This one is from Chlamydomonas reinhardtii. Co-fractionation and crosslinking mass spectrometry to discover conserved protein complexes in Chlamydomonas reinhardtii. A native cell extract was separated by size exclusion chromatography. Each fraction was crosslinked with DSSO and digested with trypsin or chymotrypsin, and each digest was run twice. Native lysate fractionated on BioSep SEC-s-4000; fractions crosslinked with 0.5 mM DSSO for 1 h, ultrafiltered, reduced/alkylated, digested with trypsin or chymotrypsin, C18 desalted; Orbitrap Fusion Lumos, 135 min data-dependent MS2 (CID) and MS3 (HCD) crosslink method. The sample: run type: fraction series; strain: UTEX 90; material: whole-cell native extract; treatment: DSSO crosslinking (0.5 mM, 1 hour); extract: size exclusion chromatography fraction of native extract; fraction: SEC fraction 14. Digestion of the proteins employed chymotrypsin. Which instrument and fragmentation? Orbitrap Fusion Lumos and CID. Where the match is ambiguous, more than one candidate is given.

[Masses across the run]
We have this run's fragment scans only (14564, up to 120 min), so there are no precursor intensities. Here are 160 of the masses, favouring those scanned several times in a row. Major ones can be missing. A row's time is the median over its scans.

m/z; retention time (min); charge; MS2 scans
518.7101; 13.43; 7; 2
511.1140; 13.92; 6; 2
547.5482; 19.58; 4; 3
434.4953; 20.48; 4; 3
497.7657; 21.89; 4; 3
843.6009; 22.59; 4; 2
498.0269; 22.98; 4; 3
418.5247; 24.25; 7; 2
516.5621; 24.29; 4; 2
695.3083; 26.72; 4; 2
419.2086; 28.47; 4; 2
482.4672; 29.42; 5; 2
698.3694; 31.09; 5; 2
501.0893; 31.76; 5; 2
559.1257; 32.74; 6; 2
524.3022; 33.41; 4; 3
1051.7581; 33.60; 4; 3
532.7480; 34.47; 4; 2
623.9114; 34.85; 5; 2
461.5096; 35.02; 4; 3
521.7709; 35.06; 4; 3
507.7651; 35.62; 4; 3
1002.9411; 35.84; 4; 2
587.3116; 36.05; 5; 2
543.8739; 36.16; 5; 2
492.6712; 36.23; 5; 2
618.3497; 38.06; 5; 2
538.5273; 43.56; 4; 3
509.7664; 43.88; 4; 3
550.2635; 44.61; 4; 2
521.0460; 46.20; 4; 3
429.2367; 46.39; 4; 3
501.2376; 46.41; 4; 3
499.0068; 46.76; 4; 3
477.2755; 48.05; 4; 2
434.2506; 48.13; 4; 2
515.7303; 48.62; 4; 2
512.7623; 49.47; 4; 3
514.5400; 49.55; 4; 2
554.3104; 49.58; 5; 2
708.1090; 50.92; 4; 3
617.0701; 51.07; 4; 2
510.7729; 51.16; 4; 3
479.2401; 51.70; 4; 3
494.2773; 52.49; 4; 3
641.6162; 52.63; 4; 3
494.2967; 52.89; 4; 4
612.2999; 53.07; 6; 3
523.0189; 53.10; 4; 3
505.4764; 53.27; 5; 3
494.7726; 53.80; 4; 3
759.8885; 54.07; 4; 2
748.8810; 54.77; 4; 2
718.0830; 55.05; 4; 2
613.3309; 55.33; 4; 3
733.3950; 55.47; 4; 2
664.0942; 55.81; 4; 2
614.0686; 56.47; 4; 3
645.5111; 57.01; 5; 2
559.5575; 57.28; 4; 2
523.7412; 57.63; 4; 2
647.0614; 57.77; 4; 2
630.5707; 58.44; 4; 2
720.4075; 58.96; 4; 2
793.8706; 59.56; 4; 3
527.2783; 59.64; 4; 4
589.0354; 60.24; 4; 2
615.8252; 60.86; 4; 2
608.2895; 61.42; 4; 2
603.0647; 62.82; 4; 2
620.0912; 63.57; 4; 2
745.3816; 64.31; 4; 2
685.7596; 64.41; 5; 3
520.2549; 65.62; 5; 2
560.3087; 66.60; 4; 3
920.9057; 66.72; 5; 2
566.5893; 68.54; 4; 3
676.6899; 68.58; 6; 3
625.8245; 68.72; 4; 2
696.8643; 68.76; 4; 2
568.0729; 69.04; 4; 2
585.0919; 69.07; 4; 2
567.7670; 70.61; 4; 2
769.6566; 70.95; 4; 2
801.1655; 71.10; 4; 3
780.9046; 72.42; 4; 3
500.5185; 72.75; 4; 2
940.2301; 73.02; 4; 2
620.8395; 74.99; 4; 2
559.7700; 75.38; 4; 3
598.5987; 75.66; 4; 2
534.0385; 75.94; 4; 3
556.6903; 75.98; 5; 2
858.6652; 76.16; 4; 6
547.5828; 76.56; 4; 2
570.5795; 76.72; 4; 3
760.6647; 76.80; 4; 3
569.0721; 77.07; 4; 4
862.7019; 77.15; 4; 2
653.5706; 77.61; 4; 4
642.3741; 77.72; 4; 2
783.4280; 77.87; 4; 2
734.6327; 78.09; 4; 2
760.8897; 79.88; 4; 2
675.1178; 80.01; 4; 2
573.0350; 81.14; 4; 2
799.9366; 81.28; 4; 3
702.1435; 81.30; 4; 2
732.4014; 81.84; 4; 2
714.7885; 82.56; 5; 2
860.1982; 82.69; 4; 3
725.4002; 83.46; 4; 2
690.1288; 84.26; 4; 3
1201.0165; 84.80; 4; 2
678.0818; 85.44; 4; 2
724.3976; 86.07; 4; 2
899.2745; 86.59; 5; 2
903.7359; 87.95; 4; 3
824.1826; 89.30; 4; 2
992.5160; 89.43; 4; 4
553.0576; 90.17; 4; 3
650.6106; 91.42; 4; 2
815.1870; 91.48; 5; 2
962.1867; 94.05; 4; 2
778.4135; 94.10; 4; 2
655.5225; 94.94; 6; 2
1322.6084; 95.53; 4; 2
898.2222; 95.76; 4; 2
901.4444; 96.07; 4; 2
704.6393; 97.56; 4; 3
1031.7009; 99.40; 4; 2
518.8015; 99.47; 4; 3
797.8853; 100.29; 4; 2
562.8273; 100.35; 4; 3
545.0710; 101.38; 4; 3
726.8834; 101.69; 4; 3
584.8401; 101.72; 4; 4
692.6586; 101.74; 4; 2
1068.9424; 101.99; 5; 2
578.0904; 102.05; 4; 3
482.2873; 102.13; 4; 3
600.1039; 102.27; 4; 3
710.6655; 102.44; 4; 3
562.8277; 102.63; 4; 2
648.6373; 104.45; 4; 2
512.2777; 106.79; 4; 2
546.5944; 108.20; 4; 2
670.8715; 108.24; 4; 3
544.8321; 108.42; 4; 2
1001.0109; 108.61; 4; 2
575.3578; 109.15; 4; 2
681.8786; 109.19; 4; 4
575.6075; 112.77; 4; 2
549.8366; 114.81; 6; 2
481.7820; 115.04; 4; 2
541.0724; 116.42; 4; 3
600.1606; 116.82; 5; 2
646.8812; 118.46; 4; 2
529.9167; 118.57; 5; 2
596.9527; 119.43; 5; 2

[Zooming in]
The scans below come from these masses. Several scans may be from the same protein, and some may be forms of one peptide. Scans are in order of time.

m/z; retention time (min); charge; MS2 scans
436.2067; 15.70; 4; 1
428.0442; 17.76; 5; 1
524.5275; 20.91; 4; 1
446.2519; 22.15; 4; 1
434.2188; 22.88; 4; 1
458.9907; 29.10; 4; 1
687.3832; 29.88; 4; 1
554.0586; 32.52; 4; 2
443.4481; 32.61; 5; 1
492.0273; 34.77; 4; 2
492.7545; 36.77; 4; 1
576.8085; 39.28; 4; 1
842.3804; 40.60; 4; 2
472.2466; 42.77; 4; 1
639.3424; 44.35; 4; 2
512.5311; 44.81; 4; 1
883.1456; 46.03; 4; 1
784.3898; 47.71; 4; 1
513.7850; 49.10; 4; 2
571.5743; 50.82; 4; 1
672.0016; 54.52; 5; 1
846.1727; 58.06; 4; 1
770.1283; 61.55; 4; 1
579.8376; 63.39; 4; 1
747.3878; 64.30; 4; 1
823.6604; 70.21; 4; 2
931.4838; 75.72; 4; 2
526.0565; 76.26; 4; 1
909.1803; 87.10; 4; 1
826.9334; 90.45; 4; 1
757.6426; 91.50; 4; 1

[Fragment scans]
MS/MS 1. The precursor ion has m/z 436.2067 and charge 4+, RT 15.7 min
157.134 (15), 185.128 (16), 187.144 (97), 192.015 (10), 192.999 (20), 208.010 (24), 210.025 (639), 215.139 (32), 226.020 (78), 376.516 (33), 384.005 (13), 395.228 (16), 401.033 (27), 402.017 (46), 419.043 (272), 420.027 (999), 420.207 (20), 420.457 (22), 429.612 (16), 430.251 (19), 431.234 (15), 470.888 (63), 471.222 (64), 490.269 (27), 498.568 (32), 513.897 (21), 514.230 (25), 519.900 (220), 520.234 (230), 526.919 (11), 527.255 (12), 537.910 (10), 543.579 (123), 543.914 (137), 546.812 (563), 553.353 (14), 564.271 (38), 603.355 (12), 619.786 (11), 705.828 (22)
Peptide call: LAM[Oxidation]GPESC[Carbamidomethyl]KKC[Carbamidomethyl]PKGY
Match confidence: 0.35
Could also be: anything else, 0.65
Protein: Mastigoneme-like protein (Q8LRM7), if the peptide is right
Peak annotations: 564.271 is y9²⁺, 376.516 is y9³⁺, 705.828 is y12²⁺ +GPE, 470.888 is y12³⁺, 519.900 is y13³⁺ +M[Oxidation], 543.579 is y14³⁺ +A, 185.128 is b2 +LA, 619.786 is y10-H2O²⁺, 157.134 is a2, 420.207 is prec-CH4SO⁴⁺, 420.457 is prec-CH4SO⁴⁺ 13C, 471.222 is y12³⁺ 13C, 520.234 is y13³⁺ 13C, 543.914 is y14³⁺ 13C

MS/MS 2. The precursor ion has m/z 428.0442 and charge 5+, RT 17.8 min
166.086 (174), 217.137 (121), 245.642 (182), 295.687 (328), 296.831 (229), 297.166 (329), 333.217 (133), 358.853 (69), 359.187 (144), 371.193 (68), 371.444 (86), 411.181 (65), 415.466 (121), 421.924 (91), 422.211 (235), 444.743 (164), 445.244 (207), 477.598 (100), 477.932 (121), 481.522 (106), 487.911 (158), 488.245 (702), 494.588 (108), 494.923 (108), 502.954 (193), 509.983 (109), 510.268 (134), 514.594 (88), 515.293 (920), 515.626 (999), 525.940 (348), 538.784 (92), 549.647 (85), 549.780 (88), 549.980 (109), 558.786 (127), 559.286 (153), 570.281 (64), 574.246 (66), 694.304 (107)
Peptide call: TLKKIAPDGTPTKSAHPARF
Match confidence: 0.45
Could also be: anything else, 0.55
Protein: Nucleolar protein 10 (CHLRE_05g237700v5, A8J8A6), if the peptide is right
Peak annotations: 166.086 is y1 +F, 245.642 is y4²⁺ +PAR, 494.588 is y14³⁺, 549.647 is b16³⁺, 494.923 is y14³⁺ 13C, 549.980 is b16³⁺ 13C

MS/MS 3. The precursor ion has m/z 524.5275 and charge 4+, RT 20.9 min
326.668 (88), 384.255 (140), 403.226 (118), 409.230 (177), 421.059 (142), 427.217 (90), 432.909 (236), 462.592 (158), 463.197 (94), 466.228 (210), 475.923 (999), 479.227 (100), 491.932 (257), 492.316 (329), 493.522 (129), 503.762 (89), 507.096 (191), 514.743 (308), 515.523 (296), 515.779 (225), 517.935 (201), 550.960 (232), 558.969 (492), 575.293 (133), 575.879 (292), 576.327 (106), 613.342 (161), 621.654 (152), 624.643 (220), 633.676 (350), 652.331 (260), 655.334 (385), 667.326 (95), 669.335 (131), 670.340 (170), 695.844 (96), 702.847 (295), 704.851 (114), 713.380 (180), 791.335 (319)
Peptide call: RKRVEQAAQSAAEPQPDTL
Match confidence: 0.90
Could also be: nothing close
Protein: Ribosomal protein S1 homologue (S1, Q70DX8)
Peak annotations: 670.340 is y6, 613.342 is b11²⁺, 409.230 is b11³⁺, 432.909 is b12³⁺ +A, 713.380 is b13²⁺ +E, 475.923 is b13³⁺, 550.960 is b15³⁺ +PQ, 621.654 is b17³⁺ +PD, 655.334 is b18³⁺ +T, 427.217 is y4-H2O, 652.331 is y6-H2O

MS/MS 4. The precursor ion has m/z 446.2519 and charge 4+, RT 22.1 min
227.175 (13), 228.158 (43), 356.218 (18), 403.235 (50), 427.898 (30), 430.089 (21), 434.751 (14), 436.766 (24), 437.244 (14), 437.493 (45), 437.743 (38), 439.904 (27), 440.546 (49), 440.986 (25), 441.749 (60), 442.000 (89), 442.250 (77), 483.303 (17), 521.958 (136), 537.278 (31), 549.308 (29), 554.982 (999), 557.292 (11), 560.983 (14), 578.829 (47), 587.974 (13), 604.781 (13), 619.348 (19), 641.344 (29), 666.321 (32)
Peptide call: GVRAVPIRKDDEVQVT
Match confidence: 0.70
Could also be: anything else, 0.30
Protein: Uncharacterized protein (CHLRE_01g040000v5, A8HMG7), if the peptide is right
Peak annotations: 483.303 is b5, 403.235 is b11³⁺, 521.958 is b14³⁺ +EVQ, 554.982 is b15³⁺ +V, 557.292 is y5-H2O, 641.344 is y11-H2O²⁺, 441.749 is prec-H2O⁴⁺, 442.000 is prec-NH3⁴⁺, 442.250 is prec-NH3⁴⁺ 13C

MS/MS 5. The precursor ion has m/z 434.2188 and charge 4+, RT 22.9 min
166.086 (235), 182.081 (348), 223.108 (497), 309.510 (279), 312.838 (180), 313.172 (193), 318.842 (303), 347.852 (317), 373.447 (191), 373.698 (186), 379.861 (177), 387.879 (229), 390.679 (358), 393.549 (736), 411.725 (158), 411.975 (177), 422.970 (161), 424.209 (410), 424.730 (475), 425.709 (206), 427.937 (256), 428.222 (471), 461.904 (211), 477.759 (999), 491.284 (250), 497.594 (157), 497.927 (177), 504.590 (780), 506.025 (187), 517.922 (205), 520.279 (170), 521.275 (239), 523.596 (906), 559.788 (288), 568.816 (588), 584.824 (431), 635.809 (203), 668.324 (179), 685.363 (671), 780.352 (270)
Peptide call: SHKRASSTVSNDIQGF
Match confidence: 0.90
Could also be: nothing close
Protein: Ribosomal protein S1 homologue (S1, Q70DX8)
Peak annotations: 166.086 is y1 +F, 223.108 is y2 +G, 780.352 is y7, 428.222 is b8²⁺, 477.759 is b9²⁺ +V, 318.842 is b9³⁺, 521.275 is b10²⁺ +S, 347.852 is b10³⁺, 635.809 is b12²⁺ +ND, 424.209 is b12³⁺, 461.904 is b13³⁺ +I, 504.590 is b14³⁺ +Q, 523.596 is b15³⁺ +G, 491.284 is b4-H2O

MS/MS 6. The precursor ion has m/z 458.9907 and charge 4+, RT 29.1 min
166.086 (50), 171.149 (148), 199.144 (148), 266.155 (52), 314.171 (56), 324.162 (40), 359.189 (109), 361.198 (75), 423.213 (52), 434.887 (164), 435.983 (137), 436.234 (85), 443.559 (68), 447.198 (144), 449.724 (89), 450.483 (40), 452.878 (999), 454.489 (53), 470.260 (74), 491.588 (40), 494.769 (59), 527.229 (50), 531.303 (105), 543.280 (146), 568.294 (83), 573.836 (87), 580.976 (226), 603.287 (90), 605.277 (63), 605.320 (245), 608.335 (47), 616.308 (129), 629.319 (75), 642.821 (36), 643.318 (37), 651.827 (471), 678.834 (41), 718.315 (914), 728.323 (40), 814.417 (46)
Peptide call: KAGDVM[Oxidation]NIKSGNAAVRW
Match confidence: 0.90
Could also be: nothing close
Protein: Uncharacterized protein (CHLRE_09g392867v5, A0A2K3DCH9)
Peak annotations: 361.198 is y2 +RW, 531.303 is y4 +AV, 266.155 is y4²⁺, 494.769 is y9²⁺, 608.335 is y11²⁺ +NI, 423.213 is b8²⁺, 616.308 is b12²⁺, 651.827 is b13²⁺ +A, 434.887 is b13³⁺, 491.588 is b15³⁺ +AV, 642.821 is b13-H2O²⁺, 643.318 is b13-NH3²⁺, 678.834 is b14-NH3²⁺, 454.489 is prec-H2O⁴⁺

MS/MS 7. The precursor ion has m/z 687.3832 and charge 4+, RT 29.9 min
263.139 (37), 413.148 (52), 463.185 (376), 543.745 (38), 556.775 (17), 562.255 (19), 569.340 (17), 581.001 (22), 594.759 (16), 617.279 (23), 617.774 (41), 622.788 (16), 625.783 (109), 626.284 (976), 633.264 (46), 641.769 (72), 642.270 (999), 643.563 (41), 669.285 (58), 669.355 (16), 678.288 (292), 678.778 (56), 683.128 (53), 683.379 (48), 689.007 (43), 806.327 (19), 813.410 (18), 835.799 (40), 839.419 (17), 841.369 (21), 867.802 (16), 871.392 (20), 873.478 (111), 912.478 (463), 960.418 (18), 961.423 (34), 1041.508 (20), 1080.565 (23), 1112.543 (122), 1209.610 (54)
Peptide call: KNKYGVRAVPIRKDDEVQVTRGAF
Match confidence: 0.60
Could also be: anything else, 0.40
Protein: Uncharacterized protein (CHLRE_01g040000v5, A8HMG7), if the peptide is right
Peak annotations: 873.478 is y23³⁺, 581.001 is b15³⁺, 683.128 is prec-NH3⁴⁺, 683.379 is prec-NH3⁴⁺ 13C

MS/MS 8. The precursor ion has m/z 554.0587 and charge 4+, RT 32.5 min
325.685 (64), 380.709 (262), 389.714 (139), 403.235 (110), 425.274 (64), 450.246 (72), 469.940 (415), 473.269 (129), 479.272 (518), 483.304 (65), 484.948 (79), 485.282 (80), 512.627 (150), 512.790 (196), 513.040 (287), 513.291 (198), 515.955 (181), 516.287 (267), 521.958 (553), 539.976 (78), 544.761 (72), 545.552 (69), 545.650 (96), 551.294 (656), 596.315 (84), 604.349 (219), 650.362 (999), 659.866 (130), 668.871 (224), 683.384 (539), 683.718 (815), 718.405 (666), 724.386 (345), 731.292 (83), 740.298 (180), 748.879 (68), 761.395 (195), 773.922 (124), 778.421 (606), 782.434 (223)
Peptide call: GVRAVPIRKDDEVQVTRGAF
Match confidence: 0.90
Could also be: nothing close
Protein: Uncharacterized protein (CHLRE_01g040000v5, A8HMG7)
Peak annotations: 450.246 is y4, 551.294 is y5 +T, 650.362 is y6 +V, 325.685 is y6²⁺, 778.421 is y7 +Q, 389.714 is y7²⁺, 483.304 is b5, 425.274 is b8²⁺ +PIR, 604.349 is b11²⁺ +KDD, 403.235 is b11³⁺, 668.871 is b12²⁺ +E, 718.405 is b13²⁺ +V, 479.272 is b13³⁺, 782.434 is b14²⁺ +Q, 521.958 is b14³⁺, 683.384 is b19³⁺, 761.395 is y7-NH3, 380.709 is y7-H2O²⁺, 659.866 is b12-H2O²⁺, 773.922 is b14-NH3²⁺, 485.282 is internal-QVTR, 683.718 is b19³⁺ 13C

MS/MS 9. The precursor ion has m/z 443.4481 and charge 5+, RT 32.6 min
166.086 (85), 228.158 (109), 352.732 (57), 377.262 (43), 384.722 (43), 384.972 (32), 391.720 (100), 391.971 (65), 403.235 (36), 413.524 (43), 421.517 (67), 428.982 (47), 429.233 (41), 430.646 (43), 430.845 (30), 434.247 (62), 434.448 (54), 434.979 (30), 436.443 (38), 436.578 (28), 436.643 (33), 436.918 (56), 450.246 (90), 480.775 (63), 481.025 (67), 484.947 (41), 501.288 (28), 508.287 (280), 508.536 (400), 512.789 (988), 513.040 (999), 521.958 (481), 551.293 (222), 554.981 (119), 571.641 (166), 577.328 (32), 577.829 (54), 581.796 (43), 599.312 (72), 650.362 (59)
Same neutral mass as scan 8, at another charge and at about the same time. Shared peaks include scan 8's b11³⁺, b14³⁺, y4, y5 and y6.
Peptide call: GVRAVPIRKDDEVQVTRGAF
Match confidence: 0.90
Could also be: nothing close
Protein: Uncharacterized protein (CHLRE_01g040000v5, A8HMG7)
Peak annotations: 166.086 is y1 +F, 450.246 is y4 +RGA, 551.293 is y5 +T, 650.362 is y6 +V, 403.235 is b11³⁺, 521.958 is b14³⁺ +EVQ, 554.981 is b15³⁺ +V

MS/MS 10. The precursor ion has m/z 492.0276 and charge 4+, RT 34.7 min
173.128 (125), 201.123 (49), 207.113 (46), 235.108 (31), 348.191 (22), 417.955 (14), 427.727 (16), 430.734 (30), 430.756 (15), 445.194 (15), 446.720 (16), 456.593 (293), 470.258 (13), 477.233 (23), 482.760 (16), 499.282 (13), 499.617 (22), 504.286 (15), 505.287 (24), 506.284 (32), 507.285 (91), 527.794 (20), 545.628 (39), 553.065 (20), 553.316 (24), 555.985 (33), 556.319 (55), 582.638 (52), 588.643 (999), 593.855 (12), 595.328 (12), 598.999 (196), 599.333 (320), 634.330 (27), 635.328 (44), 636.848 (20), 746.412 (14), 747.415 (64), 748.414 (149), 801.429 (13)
Peptide call: AVEGIARQPEAEGKIRGAL
Match confidence: 0.60
Could also be: anything else, 0.40
Protein: ATP synthase subunit c, chloroplastic (atpH, Q37304), if the peptide is right
Peak annotations: 748.414 is y14²⁺, 499.282 is y14³⁺, 555.985 is y16³⁺ +GI, 598.999 is y17³⁺ +E, 470.258 is b5, 499.617 is y14³⁺ 13C, 556.319 is y16³⁺ 13C, 599.333 is y17³⁺ 13C

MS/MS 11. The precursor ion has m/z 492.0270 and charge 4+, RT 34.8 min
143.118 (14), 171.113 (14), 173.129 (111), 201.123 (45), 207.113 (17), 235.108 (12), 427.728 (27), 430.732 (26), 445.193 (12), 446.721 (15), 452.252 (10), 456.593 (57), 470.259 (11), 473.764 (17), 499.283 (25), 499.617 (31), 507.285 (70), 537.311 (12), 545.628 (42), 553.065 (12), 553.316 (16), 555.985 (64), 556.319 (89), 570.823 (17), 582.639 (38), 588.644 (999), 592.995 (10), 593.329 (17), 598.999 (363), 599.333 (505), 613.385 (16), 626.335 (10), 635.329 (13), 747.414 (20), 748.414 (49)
Peptide call: AVEGIARQPEAEGKIRGAL
Match confidence: 0.60
Could also be: anything else, 0.40
Protein: ATP synthase subunit c, chloroplastic (atpH, Q37304), if the peptide is right
Peak annotations: 570.823 is y11²⁺, 748.414 is y14²⁺ +ARQ, 499.283 is y14³⁺, 555.985 is y16³⁺ +GI, 598.999 is y17³⁺ +E, 171.113 is b2 +AV, 470.259 is b5 +EGI, 626.335 is y12-NH3²⁺, 452.252 is b5-H2O, 143.118 is a2, 499.617 is y14³⁺ 13C, 556.319 is y16³⁺ 13C, 599.333 is y17³⁺ 13C

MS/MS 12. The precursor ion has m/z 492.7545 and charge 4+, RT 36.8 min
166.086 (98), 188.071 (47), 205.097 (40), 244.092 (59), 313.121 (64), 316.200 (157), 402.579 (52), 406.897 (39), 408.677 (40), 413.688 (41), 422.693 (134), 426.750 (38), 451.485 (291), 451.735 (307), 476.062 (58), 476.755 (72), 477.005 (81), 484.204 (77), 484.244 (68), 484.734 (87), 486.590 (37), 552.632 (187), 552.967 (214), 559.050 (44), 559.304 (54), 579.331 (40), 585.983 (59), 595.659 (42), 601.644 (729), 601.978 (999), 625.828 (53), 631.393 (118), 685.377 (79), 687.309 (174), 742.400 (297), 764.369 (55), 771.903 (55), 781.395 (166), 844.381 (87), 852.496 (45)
Peptide call: no peptide assigned

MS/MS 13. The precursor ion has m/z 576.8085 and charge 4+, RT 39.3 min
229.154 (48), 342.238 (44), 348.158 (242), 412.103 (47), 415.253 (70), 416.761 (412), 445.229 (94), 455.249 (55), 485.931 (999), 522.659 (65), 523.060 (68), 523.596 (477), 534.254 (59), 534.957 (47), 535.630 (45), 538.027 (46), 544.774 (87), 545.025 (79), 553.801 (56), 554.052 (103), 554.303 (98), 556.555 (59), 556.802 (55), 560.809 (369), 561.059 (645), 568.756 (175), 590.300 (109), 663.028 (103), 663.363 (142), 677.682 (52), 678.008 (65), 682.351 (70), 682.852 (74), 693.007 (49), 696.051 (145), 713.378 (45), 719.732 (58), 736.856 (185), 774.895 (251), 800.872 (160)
Peptide call: M[Oxidation]AVVREEADKTPELRQRLF
Match confidence: 0.90
Could also be: nothing close
Protein: tRNA (uracil(54)-C(5))-methyltransferase (CHLRE_01g021150v5, A0A2K3E624)
Peak annotations: 416.761 is y6²⁺, 534.957 is y13³⁺, 663.028 is y16³⁺ +VRE, 696.051 is y17³⁺ +V, 719.732 is y18³⁺ +A, 736.856 is b13²⁺, 560.809 is prec-CH4SO⁴⁺, 561.059 is prec-CH4SO⁴⁺ 13C, 663.363 is y16³⁺ 13C

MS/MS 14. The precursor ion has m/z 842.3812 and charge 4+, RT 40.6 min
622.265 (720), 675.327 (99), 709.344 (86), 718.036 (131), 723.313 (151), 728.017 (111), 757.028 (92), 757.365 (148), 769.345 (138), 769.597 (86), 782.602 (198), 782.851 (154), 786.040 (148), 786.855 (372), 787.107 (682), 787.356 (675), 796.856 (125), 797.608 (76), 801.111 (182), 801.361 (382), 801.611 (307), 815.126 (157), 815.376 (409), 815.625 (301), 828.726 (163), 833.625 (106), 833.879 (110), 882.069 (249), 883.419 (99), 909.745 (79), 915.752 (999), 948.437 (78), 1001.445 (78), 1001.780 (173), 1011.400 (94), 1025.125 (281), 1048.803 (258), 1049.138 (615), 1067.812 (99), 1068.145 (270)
Peptide call: SRYGGELC[Carbamidomethyl]TKC[Carbamidomethyl]PAGTVASKTGSSQC[Carbamidomethyl]TPC[Carbamidomethyl]AAGF
Match confidence: 0.90
Could also be: nothing close
Protein: Mastigoneme-like protein (Q8LRM7)
Peak annotations: 622.265 is y6, 723.313 is y7 +T, 1011.400 is y9 +QC[Carbamidomethyl], 815.376 is y24³⁺, 769.345 is b14²⁺, 948.437 is b18²⁺, 675.327 is b19³⁺ +K, 728.017 is b21³⁺ +TG, 757.028 is b22³⁺ +S, 786.040 is b23³⁺ +S, 828.726 is b24³⁺ +Q, 882.069 is b25³⁺ +C[Carbamidomethyl], 915.752 is b26³⁺ +T, 1001.445 is b28³⁺ +PC[Carbamidomethyl], 1025.125 is b29³⁺ +A, 1048.803 is b30³⁺ +A, 1067.812 is b31³⁺ +G, 757.365 is b22³⁺ 13C, 1001.780 is b28³⁺ 13C, 1049.138 is b30³⁺ 13C, 1068.145 is b31³⁺ 13C

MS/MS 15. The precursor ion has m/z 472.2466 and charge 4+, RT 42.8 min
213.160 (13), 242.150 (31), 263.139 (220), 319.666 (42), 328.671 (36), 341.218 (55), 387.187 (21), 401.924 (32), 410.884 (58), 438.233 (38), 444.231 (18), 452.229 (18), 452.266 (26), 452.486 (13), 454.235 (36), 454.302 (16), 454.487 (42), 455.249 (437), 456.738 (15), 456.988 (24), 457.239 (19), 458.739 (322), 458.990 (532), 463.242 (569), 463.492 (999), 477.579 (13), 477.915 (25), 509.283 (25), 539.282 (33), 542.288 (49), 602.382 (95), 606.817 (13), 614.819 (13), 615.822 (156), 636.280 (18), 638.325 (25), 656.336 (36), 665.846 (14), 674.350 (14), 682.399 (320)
Peptide call: ERLAGEFDKLSTTQKY
Match confidence: 0.90
Could also be: nothing close
Protein: Methyltransferase (CHLRE_12g500500v5, A0A2K3D3B1)
Peak annotations: 438.233 is y3 +QKY, 539.282 is y4 +T, 542.288 is y9²⁺, 615.822 is y10²⁺ +F, 410.884 is y10³⁺, 656.336 is b6, 328.671 is b6²⁺, 674.350 is b12²⁺, 606.817 is y10-H2O²⁺, 452.266 is b4-H2O, 509.283 is b5-H2O, 638.325 is b6-H2O, 319.666 is b6-H2O²⁺, 614.819 is b11-H2O²⁺

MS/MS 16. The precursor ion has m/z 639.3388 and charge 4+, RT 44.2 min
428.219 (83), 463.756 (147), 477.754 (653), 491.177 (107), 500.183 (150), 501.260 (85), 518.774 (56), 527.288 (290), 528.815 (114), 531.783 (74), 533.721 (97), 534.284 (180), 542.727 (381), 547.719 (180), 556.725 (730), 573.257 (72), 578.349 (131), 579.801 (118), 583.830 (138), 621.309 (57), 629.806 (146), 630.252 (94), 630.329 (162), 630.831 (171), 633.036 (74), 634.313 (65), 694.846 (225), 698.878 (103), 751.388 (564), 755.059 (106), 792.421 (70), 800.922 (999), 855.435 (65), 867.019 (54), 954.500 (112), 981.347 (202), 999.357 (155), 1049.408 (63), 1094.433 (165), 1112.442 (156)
Peptide call: DGKAIAANNVVLETPPNADKRM[Oxidation]TL
Match confidence: 0.90
Could also be: nothing close
Protein: Pherophorin domain-containing protein (CHLRE_24g755997v5, A0A2K3CN56)
Peak annotations: 579.801 is y10²⁺, 630.329 is y11²⁺ +T, 694.846 is y12²⁺ +E, 751.388 is y13²⁺ +L, 501.260 is y13³⁺, 800.922 is y14²⁺ +V, 534.284 is y14³⁺, 855.435 is b9, 428.219 is b9²⁺, 954.500 is b10 +V, 477.754 is b10²⁺, 527.288 is b11²⁺ +V, 583.830 is b12²⁺ +L, 698.878 is b14²⁺ +ET, 518.774 is b11-NH3²⁺, 630.831 is y11²⁺ 13C

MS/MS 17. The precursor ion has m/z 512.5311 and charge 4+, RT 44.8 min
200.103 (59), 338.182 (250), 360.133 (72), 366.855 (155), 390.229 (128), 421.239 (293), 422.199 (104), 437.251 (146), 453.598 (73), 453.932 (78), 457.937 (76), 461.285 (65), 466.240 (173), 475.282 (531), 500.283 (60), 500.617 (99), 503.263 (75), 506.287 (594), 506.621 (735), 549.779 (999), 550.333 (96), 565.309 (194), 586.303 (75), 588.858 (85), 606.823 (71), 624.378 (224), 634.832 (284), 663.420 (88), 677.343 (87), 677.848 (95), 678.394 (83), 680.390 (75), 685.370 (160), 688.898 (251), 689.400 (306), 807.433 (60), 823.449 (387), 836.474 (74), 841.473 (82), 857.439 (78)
Peptide call: GGPRVVNVGIPGPGGKPRM[Oxidation]W
Match confidence: 0.60
Could also be: anything else, 0.40
Protein: Histone deacetylase domain-containing protein (CHLRE_11g477800v5, A0A2K3D8H4), if the peptide is right
Peak annotations: 549.779 is y10²⁺, 366.855 is y10³⁺, 634.832 is y12²⁺ +GI, 680.390 is b7, 390.229 is b8²⁺ +V, 836.474 is b9 +G, 475.282 is b10²⁺ +I, 437.251 is internal-PGGKP

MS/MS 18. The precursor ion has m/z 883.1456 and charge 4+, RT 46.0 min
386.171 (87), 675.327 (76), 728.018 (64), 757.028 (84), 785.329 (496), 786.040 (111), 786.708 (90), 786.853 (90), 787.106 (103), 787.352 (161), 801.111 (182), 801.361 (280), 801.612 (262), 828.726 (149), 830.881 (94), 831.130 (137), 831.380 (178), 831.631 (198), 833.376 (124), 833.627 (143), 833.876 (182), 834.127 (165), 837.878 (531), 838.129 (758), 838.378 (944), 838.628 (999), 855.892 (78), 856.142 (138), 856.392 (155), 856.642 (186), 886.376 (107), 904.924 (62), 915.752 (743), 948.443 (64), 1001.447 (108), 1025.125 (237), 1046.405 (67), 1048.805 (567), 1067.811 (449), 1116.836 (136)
Compared with scan 14, the neutral mass is about 163.06 Da heavier. The peaks in common include that scan's b22³⁺, b23³⁺, b24³⁺, b26³⁺, b28³⁺, b29³⁺, b30³⁺ and b31³⁺. Shifted by that mass: that scan's y6 to 785.329 (y7 here), y7 to 886.376 (y8 here).
Peptide call: SRYGGELC[Carbamidomethyl]TKC[Carbamidomethyl]PAGTVASKTGSSQC[Carbamidomethyl]TPC[Carbamidomethyl]AAGFY
Match confidence: 0.90
Could also be: nothing close
Protein: Mastigoneme-like protein (Q8LRM7)
Peak annotations: 386.171 is y3 +GFY, 785.329 is y7, 886.376 is y8 +T, 1046.405 is y9 +C[Carbamidomethyl], 904.924 is b17²⁺, 948.443 is b18²⁺ +S, 675.327 is b19³⁺ +K, 728.018 is b21³⁺ +TG, 757.028 is b22³⁺ +S, 786.040 is b23³⁺ +S, 828.726 is b24³⁺ +Q, 915.752 is b26³⁺ +C[Carbamidomethyl]T, 1001.447 is b28³⁺ +PC[Carbamidomethyl], 1025.125 is b29³⁺ +A, 1048.805 is b30³⁺ +A, 1067.811 is b31³⁺ +G, 1116.836 is b32³⁺ +F

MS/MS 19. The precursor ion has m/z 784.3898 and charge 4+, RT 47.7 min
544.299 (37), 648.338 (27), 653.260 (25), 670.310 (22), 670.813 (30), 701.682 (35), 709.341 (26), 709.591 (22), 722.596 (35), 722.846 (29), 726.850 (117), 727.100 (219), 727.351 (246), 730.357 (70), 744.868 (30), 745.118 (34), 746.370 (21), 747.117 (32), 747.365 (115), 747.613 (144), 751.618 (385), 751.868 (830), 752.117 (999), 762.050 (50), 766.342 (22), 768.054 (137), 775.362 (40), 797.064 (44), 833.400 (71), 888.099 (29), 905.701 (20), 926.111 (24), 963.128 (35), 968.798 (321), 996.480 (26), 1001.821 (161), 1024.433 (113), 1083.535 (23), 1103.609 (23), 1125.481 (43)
Peptide call: GIKVRVDDATDKTQANTGAC[Carbamidomethyl]SISSDANGAVL
Match confidence: 0.90
Could also be: nothing close
Protein: Uncharacterized protein (CHLRE_09g392867v5, A0A2K3DCH9)
Peak annotations: 746.370 is y8, 833.400 is y9 +S, 730.357 is b21³⁺, 768.054 is b22³⁺ +I, 797.064 is b23³⁺ +S, 888.099 is b26³⁺ +SDA, 926.111 is b27³⁺ +N, 968.798 is b29³⁺ +GA, 1001.821 is b30³⁺ +V

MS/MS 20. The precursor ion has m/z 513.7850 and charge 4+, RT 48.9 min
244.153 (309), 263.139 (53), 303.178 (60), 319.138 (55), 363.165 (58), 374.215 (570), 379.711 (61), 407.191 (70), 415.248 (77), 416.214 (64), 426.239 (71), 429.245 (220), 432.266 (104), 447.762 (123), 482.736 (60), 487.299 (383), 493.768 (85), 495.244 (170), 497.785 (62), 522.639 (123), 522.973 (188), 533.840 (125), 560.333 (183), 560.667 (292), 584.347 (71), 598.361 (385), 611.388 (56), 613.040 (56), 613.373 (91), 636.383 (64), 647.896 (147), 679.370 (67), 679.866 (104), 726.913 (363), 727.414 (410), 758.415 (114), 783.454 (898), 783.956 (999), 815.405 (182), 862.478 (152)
Peptide call: AGAKVKELYGM[Oxidation]AESALAKAK
Match confidence: 0.45
Could also be: anything else, 0.55
Protein: Uncharacterized protein (CHLRE_12g549350v5, A0A2K3D6A0), if the peptide is right
Peak annotations: 497.785 is prec-CH4SO⁴⁺

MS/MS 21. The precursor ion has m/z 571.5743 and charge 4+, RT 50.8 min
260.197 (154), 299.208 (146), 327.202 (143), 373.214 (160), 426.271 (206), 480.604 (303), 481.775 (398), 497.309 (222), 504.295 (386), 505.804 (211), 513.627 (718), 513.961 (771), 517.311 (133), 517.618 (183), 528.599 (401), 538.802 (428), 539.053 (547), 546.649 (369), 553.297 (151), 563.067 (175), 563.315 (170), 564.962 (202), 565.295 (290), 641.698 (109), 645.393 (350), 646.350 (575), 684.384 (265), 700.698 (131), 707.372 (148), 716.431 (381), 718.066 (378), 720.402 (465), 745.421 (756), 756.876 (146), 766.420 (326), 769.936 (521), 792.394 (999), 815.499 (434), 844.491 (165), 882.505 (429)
Peptide call: RTKLAEQAAKAEAAVVERQTL
Match confidence: 0.90
Could also be: nothing close
Protein: Uncharacterized protein (CHLRE_17g707900v5, A8IR98)
Peak annotations: 517.311 is y4, 646.350 is y5 +E, 745.421 is y6 +V, 373.214 is y6²⁺, 844.491 is y7 +V, 720.402 is b14²⁺, 480.604 is b14³⁺, 769.936 is b15²⁺ +V, 513.627 is b15³⁺, 546.649 is b16³⁺ +V, 641.698 is b18³⁺ +ER, 684.384 is b19³⁺ +Q, 718.066 is b20³⁺ +T, 513.961 is b15³⁺ 13C

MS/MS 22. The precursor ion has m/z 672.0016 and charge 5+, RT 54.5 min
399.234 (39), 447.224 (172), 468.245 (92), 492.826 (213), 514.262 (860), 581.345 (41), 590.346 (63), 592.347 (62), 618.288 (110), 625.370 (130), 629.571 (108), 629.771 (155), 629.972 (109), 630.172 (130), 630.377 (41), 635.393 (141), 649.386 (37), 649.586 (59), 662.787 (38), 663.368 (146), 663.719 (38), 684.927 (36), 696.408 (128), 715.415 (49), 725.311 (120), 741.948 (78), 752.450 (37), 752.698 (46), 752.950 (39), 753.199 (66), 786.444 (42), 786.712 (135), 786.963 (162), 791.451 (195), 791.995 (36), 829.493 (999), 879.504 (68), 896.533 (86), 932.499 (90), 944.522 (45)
Peptide call: VIHIERVSKDKKNGAVVNVGIDPSKVVITKL
Match confidence: 0.60
Could also be: anything else, 0.40
Protein: Uncharacterized protein (CHLRE_01g040000v5, A8HMG7), if the peptide is right
Peak annotations: 492.826 is y9²⁺, 635.393 is y12²⁺ +GID, 684.927 is y13²⁺ +V, 741.948 is y14²⁺ +N, 629.571 is y29⁵⁺, 592.347 is b5, 625.370 is b17³⁺, 696.408 is b19³⁺ +NV, 715.415 is b20³⁺ +G, 791.451 is b22³⁺ +ID, 896.533 is y18-NH3²⁺, 879.504 is b16-NH3²⁺, 399.234 is internal-IER, 629.771 is y29⁵⁺ 13C, 629.972 is y29⁵⁺ 13C2, 630.172 is y29⁵⁺ 13C3

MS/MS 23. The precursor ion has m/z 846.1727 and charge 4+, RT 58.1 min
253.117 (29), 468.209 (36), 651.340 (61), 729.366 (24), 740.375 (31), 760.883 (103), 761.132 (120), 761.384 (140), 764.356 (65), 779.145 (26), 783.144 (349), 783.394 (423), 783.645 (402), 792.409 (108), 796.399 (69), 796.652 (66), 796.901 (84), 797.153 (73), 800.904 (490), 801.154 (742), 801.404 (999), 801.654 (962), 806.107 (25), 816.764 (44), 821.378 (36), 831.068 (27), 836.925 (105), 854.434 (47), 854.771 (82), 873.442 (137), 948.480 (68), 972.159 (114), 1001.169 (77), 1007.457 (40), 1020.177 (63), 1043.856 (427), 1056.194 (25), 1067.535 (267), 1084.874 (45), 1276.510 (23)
Peptide call: NTASPIYKAGDVM[Oxidation]NIKSGNAAVRWGPQASGAAY
Match confidence: 0.90
Could also be: nothing close
Protein: Uncharacterized protein (CHLRE_09g392867v5, A0A2K3DCH9)
Peak annotations: 253.117 is y2 +AY, 468.209 is y5 +SGA, 764.356 is y8 +PQA, 821.378 is y9 +G, 1007.457 is y10 +W, 1056.194 is y31³⁺, 796.399 is b15²⁺, 740.375 is b22³⁺, 792.409 is b23³⁺ +R, 854.434 is b24³⁺ +W, 873.442 is b25³⁺ +G, 948.480 is b27³⁺ +PQ, 972.159 is b28³⁺ +A, 1001.169 is b29³⁺ +S, 1020.177 is b30³⁺ +G, 1043.856 is b31³⁺ +A, 1067.535 is b32³⁺ +A, 796.901 is b15²⁺ 13C, 854.771 is b24³⁺ 13C

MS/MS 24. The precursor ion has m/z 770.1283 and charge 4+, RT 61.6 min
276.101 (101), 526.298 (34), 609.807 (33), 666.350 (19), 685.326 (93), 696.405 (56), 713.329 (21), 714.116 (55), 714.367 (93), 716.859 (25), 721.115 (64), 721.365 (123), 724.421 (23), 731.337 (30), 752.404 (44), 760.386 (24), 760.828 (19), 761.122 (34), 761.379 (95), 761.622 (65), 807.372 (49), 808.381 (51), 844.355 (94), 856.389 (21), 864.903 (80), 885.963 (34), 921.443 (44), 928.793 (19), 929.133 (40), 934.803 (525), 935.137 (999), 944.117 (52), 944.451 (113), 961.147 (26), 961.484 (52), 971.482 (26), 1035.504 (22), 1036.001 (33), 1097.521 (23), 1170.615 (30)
Peptide call: not identified

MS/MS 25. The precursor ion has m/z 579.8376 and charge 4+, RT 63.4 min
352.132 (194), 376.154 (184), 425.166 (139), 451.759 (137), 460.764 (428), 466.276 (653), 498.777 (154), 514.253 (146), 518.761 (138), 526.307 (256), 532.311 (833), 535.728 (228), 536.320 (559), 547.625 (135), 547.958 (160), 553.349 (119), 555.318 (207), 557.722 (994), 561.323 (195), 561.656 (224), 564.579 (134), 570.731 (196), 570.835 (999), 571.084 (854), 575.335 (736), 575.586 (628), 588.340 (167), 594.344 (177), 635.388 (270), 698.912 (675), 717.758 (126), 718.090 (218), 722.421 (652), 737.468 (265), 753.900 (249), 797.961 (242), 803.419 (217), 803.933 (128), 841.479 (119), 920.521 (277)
Peptide call: VTQKKVQDKLIDPTSVTRLF
Match confidence: 0.90
Could also be: nothing close
Protein: Proteasome subunit alpha type (CHLRE_17g705400v5, A8IRE2)
Peak annotations: 536.320 is y4, 635.388 is y5 +V, 722.421 is y6 +S, 920.521 is y8 +PT, 460.764 is y8²⁺, 698.912 is b12²⁺, 466.276 is b12³⁺, 797.961 is b14²⁺ +PT, 532.311 is b14³⁺, 841.479 is b15²⁺ +S, 561.323 is b15³⁺, 594.344 is b16³⁺ +V, 717.758 is b19³⁺ +TRL, 451.759 is y8-H2O²⁺, 575.335 is prec-H2O⁴⁺, 575.586 is prec-NH3⁴⁺, 561.656 is b15³⁺ 13C, 718.090 is b19³⁺ 13C

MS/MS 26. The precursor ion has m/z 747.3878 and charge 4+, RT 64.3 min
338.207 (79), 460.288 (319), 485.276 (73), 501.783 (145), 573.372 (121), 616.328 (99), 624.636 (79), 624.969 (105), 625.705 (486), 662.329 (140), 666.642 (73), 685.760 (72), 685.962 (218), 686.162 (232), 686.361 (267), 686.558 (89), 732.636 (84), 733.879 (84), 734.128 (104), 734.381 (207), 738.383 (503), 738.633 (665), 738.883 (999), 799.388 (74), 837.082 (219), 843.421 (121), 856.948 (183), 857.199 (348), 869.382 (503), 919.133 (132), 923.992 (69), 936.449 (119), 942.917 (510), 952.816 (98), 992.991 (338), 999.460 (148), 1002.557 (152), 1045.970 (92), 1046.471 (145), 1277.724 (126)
Peptide call: AADGATPTKDNC[Carbamidomethyl]DSVIRVIPSGSTIARTL
Match confidence: 0.60
Could also be: anything else, 0.40
Protein: Uncharacterized protein (CHLRE_09g392867v5, A0A2K3DCH9), if the peptide is right
Peak annotations: 460.288 is y4, 573.372 is y5 +I, 1002.557 is y10, 501.783 is y10²⁺, 936.449 is b18²⁺, 624.636 is b18³⁺, 992.991 is b19²⁺ +I, 662.329 is b19³⁺, 624.969 is b18³⁺ 13C

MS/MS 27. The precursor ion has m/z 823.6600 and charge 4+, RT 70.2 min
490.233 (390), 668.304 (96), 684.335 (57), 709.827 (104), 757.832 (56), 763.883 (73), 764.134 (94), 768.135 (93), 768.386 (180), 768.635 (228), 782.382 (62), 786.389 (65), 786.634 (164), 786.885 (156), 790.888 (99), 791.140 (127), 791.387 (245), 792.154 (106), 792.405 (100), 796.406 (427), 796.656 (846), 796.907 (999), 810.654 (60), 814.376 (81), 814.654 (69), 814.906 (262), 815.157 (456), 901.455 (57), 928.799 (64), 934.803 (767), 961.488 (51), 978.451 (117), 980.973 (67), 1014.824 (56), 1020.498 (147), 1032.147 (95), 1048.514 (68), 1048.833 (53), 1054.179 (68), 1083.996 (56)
Peptide call: TKATC[Carbamidomethyl]DTIVEVLNGGDATKPRTLDSGTPC[Carbamidomethyl]TL
Match confidence: 0.60
Could also be: anything else, 0.40
Protein: Uncharacterized protein (CHLRE_09g392867v5, A0A2K3DCH9), if the peptide is right
Peak annotations: 490.233 is y4, 980.973 is y19²⁺, 934.803 is b27³⁺, 1020.498 is b29³⁺ +PC[Carbamidomethyl], 1054.179 is b30³⁺ +T

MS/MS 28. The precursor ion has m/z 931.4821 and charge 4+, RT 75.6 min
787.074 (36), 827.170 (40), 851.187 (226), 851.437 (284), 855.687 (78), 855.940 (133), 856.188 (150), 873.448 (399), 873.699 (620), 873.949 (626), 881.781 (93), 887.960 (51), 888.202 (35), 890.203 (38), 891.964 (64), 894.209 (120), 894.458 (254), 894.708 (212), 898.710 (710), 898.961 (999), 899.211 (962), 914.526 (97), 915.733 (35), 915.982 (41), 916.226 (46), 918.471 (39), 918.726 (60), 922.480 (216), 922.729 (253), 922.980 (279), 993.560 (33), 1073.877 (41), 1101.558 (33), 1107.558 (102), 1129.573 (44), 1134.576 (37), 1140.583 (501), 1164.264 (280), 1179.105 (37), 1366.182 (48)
Peptide call: ATGDRIDVGFGNSANLRGAATAAAVANTSPKYTTVATL
Match confidence: 0.60
Could also be: anything else, 0.40
Protein: Uncharacterized protein (CHLRE_09g392867v5, A0A2K3DCH9), if the peptide is right
Peak annotations: 993.560 is y9, 1129.573 is b24²⁺, 1179.105 is b25²⁺ +V, 881.781 is b28³⁺ +ANT, 1073.877 is b33³⁺, 1107.558 is b34³⁺ +T, 1140.583 is b35³⁺ +V, 1164.264 is b36³⁺ +A

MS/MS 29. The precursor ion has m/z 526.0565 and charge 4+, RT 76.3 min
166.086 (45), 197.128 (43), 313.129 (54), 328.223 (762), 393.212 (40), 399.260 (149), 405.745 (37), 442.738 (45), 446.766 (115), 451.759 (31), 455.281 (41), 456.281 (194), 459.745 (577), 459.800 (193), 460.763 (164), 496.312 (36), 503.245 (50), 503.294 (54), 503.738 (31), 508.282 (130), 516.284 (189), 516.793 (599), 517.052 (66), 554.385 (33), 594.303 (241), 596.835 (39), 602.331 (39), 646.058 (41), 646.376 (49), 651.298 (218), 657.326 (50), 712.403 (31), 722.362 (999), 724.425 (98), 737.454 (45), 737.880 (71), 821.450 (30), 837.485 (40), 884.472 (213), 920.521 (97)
Peptide call: unidentified

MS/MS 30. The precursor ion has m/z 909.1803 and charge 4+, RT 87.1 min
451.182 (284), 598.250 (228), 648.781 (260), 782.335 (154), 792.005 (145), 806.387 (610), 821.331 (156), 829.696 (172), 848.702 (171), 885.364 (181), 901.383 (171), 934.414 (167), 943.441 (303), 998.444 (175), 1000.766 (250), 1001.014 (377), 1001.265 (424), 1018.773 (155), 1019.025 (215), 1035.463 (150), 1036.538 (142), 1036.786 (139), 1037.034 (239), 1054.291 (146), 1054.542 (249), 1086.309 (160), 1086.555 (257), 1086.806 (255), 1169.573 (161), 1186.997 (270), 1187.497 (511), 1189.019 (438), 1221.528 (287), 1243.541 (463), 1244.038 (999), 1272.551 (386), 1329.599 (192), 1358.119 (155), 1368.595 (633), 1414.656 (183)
Peptide call: M[Oxidation]AGKSETC[Carbamidomethyl]STNLPGYYTDVDGLPIQLPC[Carbamidomethyl]KPGTF
Match confidence: 0.60
Could also be: anything else, 0.40
Protein: Mastigoneme-like protein (Q8LRM7), if the peptide is right
Peak annotations: 806.387 is y7, 1169.573 is y21²⁺, 648.781 is b12²⁺, 1189.019 is b22²⁺, 1358.119 is b25²⁺ +PIQ, 1414.656 is b26²⁺ +L

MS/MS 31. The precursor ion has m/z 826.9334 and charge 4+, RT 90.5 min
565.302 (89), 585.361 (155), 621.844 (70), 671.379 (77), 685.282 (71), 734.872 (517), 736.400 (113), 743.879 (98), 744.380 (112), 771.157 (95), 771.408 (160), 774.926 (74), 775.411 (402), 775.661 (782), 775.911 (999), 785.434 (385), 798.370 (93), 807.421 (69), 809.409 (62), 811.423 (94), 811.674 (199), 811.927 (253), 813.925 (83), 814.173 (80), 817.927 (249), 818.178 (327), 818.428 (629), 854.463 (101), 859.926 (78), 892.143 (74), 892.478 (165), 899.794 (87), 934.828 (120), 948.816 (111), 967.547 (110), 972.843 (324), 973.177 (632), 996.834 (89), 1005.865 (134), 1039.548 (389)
Peptide call: TSTVNGATLTKATC[Carbamidomethyl]DTIVEVLNGGDATKPRTL
Match confidence: 0.90
Could also be: nothing close
Protein: Uncharacterized protein (CHLRE_09g392867v5, A0A2K3DCH9)
Peak annotations: 565.302 is y11²⁺, 621.844 is y12²⁺ +L, 671.379 is y13²⁺ +V, 785.434 is y15²⁺ +VE, 744.380 is y21³⁺, 892.143 is y25³⁺, 934.828 is y27³⁺ +GA, 1005.865 is y29³⁺ +VN, 1039.548 is y30³⁺ +T, 892.478 is y25³⁺ 13C

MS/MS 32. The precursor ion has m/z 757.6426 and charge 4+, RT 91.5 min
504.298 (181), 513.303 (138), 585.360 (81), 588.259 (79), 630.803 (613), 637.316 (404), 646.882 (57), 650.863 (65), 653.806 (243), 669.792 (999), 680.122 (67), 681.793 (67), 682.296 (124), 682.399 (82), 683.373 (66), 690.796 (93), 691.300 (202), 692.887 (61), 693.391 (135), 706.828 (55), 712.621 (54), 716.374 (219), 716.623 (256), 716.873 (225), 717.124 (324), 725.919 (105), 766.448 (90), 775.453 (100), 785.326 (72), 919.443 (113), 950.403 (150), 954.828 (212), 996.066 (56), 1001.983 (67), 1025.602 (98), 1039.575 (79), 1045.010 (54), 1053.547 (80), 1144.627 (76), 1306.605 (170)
Peptide call: TGPKSLQVTLPVAASVPSSGLSPADC[Carbamidomethyl]NNIF
Match confidence: 0.60
Could also be: anything else, 0.40
Protein: Uncharacterized protein (CHLRE_09g392867v5, A0A2K3DCH9), if the peptide is right
Peak annotations: 950.403 is y8, 1025.602 is b10, 513.303 is b10²⁺, 646.882 is b13²⁺ +PVA, 682.399 is b14²⁺ +A, 725.919 is b15²⁺ +S, 775.453 is b16²⁺ +V, 996.066 is b21²⁺, 1039.575 is b22²⁺ +S, 504.298 is b10-H2O²⁺, 766.448 is b16-H2O²⁺

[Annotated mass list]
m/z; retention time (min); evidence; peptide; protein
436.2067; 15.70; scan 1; LAM[Oxidation]GPESC[Carbamidomethyl]KKC[Carbamidomethyl]PKGY (only a guess); Mastigoneme-like protein (Q8LRM7), if the peptide is right
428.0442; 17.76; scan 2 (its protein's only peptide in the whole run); TLKKIAPDGTPTKSAHPARF (only a guess); Nucleolar protein 10 (A8J8A6), if the peptide is right (rests on one peptide)
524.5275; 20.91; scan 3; RKRVEQAAQSAAEPQPDTL; Ribosomal protein S1 homologue (Q70DX8)
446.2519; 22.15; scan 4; GVRAVPIRKDDEVQVT (uncertain); Uncharacterized protein (A8HMG7), if the peptide is right
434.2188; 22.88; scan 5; SHKRASSTVSNDIQGF; Ribosomal protein S1 homologue (Q70DX8)
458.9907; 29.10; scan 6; KAGDVM[Oxidation]NIKSGNAAVRW; Uncharacterized protein (A0A2K3DCH9)
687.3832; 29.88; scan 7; KNKYGVRAVPIRKDDEVQVTRGAF (uncertain); Uncharacterized protein (A8HMG7), if the peptide is right
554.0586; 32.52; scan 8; GVRAVPIRKDDEVQVTRGAF; Uncharacterized protein (A8HMG7)
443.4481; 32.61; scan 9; GVRAVPIRKDDEVQVTRGAF; Uncharacterized protein (A8HMG7)
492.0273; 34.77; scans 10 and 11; AVEGIARQPEAEGKIRGAL (uncertain); atpH, if the peptide is right
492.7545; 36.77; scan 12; no label; -
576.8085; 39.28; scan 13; M[Oxidation]AVVREEADKTPELRQRLF; tRNA (uracil(54)-C(5))-methyltransferase (A0A2K3E624)
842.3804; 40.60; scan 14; SRYGGELC[Carbamidomethyl]TKC[Carbamidomethyl]PAGTVASKTGSSQC[Carbamidomethyl]TPC[Carbamidomethyl]AAGF; Mastigoneme-like protein (Q8LRM7)
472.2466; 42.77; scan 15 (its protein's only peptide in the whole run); ERLAGEFDKLSTTQKY; Methyltransferase (A0A2K3D3B1) (rests on one peptide)
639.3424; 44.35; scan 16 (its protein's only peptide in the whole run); DGKAIAANNVVLETPPNADKRM[Oxidation]TL; Pherophorin domain-containing protein (A0A2K3CN56) (rests on one peptide)
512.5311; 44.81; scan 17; GGPRVVNVGIPGPGGKPRM[Oxidation]W (uncertain); Histone deacetylase domain-containing protein (A0A2K3D8H4), if the peptide is right
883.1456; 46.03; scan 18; SRYGGELC[Carbamidomethyl]TKC[Carbamidomethyl]PAGTVASKTGSSQC[Carbamidomethyl]TPC[Carbamidomethyl]AAGFY; Mastigoneme-like protein (Q8LRM7)
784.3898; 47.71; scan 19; GIKVRVDDATDKTQANTGAC[Carbamidomethyl]SISSDANGAVL; Uncharacterized protein (A0A2K3DCH9)
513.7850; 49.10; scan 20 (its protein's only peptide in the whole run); AGAKVKELYGM[Oxidation]AESALAKAK (only a guess); Uncharacterized protein (A0A2K3D6A0), if the peptide is right (rests on one peptide)
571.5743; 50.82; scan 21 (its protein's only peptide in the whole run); RTKLAEQAAKAEAAVVERQTL; Uncharacterized protein (A8IR98) (rests on one peptide)
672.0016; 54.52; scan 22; VIHIERVSKDKKNGAVVNVGIDPSKVVITKL (uncertain); Uncharacterized protein (A8HMG7), if the peptide is right
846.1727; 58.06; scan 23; NTASPIYKAGDVM[Oxidation]NIKSGNAAVRWGPQASGAAY; Uncharacterized protein (A0A2K3DCH9)
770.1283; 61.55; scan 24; no label; -
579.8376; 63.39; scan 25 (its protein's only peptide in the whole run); VTQKKVQDKLIDPTSVTRLF; Proteasome subunit alpha type (A8IRE2) (rests on one peptide)
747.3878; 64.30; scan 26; AADGATPTKDNC[Carbamidomethyl]DSVIRVIPSGSTIARTL (uncertain); Uncharacterized protein (A0A2K3DCH9), if the peptide is right
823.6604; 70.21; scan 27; TKATC[Carbamidomethyl]DTIVEVLNGGDATKPRTLDSGTPC[Carbamidomethyl]TL (uncertain); Uncharacterized protein (A0A2K3DCH9), if the peptide is right
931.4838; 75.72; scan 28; ATGDRIDVGFGNSANLRGAATAAAVANTSPKYTTVATL (uncertain); Uncharacterized protein (A0A2K3DCH9), if the peptide is right
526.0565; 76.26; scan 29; no label; -
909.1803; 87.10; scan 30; M[Oxidation]AGKSETC[Carbamidomethyl]STNLPGYYTDVDGLPIQLPC[Carbamidomethyl]KPGTF (uncertain); Mastigoneme-like protein (Q8LRM7), if the peptide is right
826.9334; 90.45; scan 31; TSTVNGATLTKATC[Carbamidomethyl]DTIVEVLNGGDATKPRTL; Uncharacterized protein (A0A2K3DCH9)
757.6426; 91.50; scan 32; TGPKSLQVTLPVAASVPSSGLSPADC[Carbamidomethyl]NNIF (uncertain); Uncharacterized protein (A0A2K3DCH9), if the peptide is right

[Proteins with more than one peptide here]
- Scans 3 and 5: 2 peptides of Ribosomal protein S1 homologue (S1, Q70DX8). These scans cover residues 293-308 and 407-425 of its 436 residues.
- Scans 6, 19, 23 and 31: 4 peptides of Uncharacterized protein (CHLRE_09g392867v5, A0A2K3DCH9). These scans cover residues 1384-1415, 2397-2427 and 3612-3644 of its 4389 residues. Scans 26, 27, 28 and 32 may belong here too.
- Scans 14 and 18: 2 peptides of Mastigoneme-like protein (Q8LRM7). These scans cover residues 1733-1765 of its 1997 residues. Scans 1 and 30 may belong here too.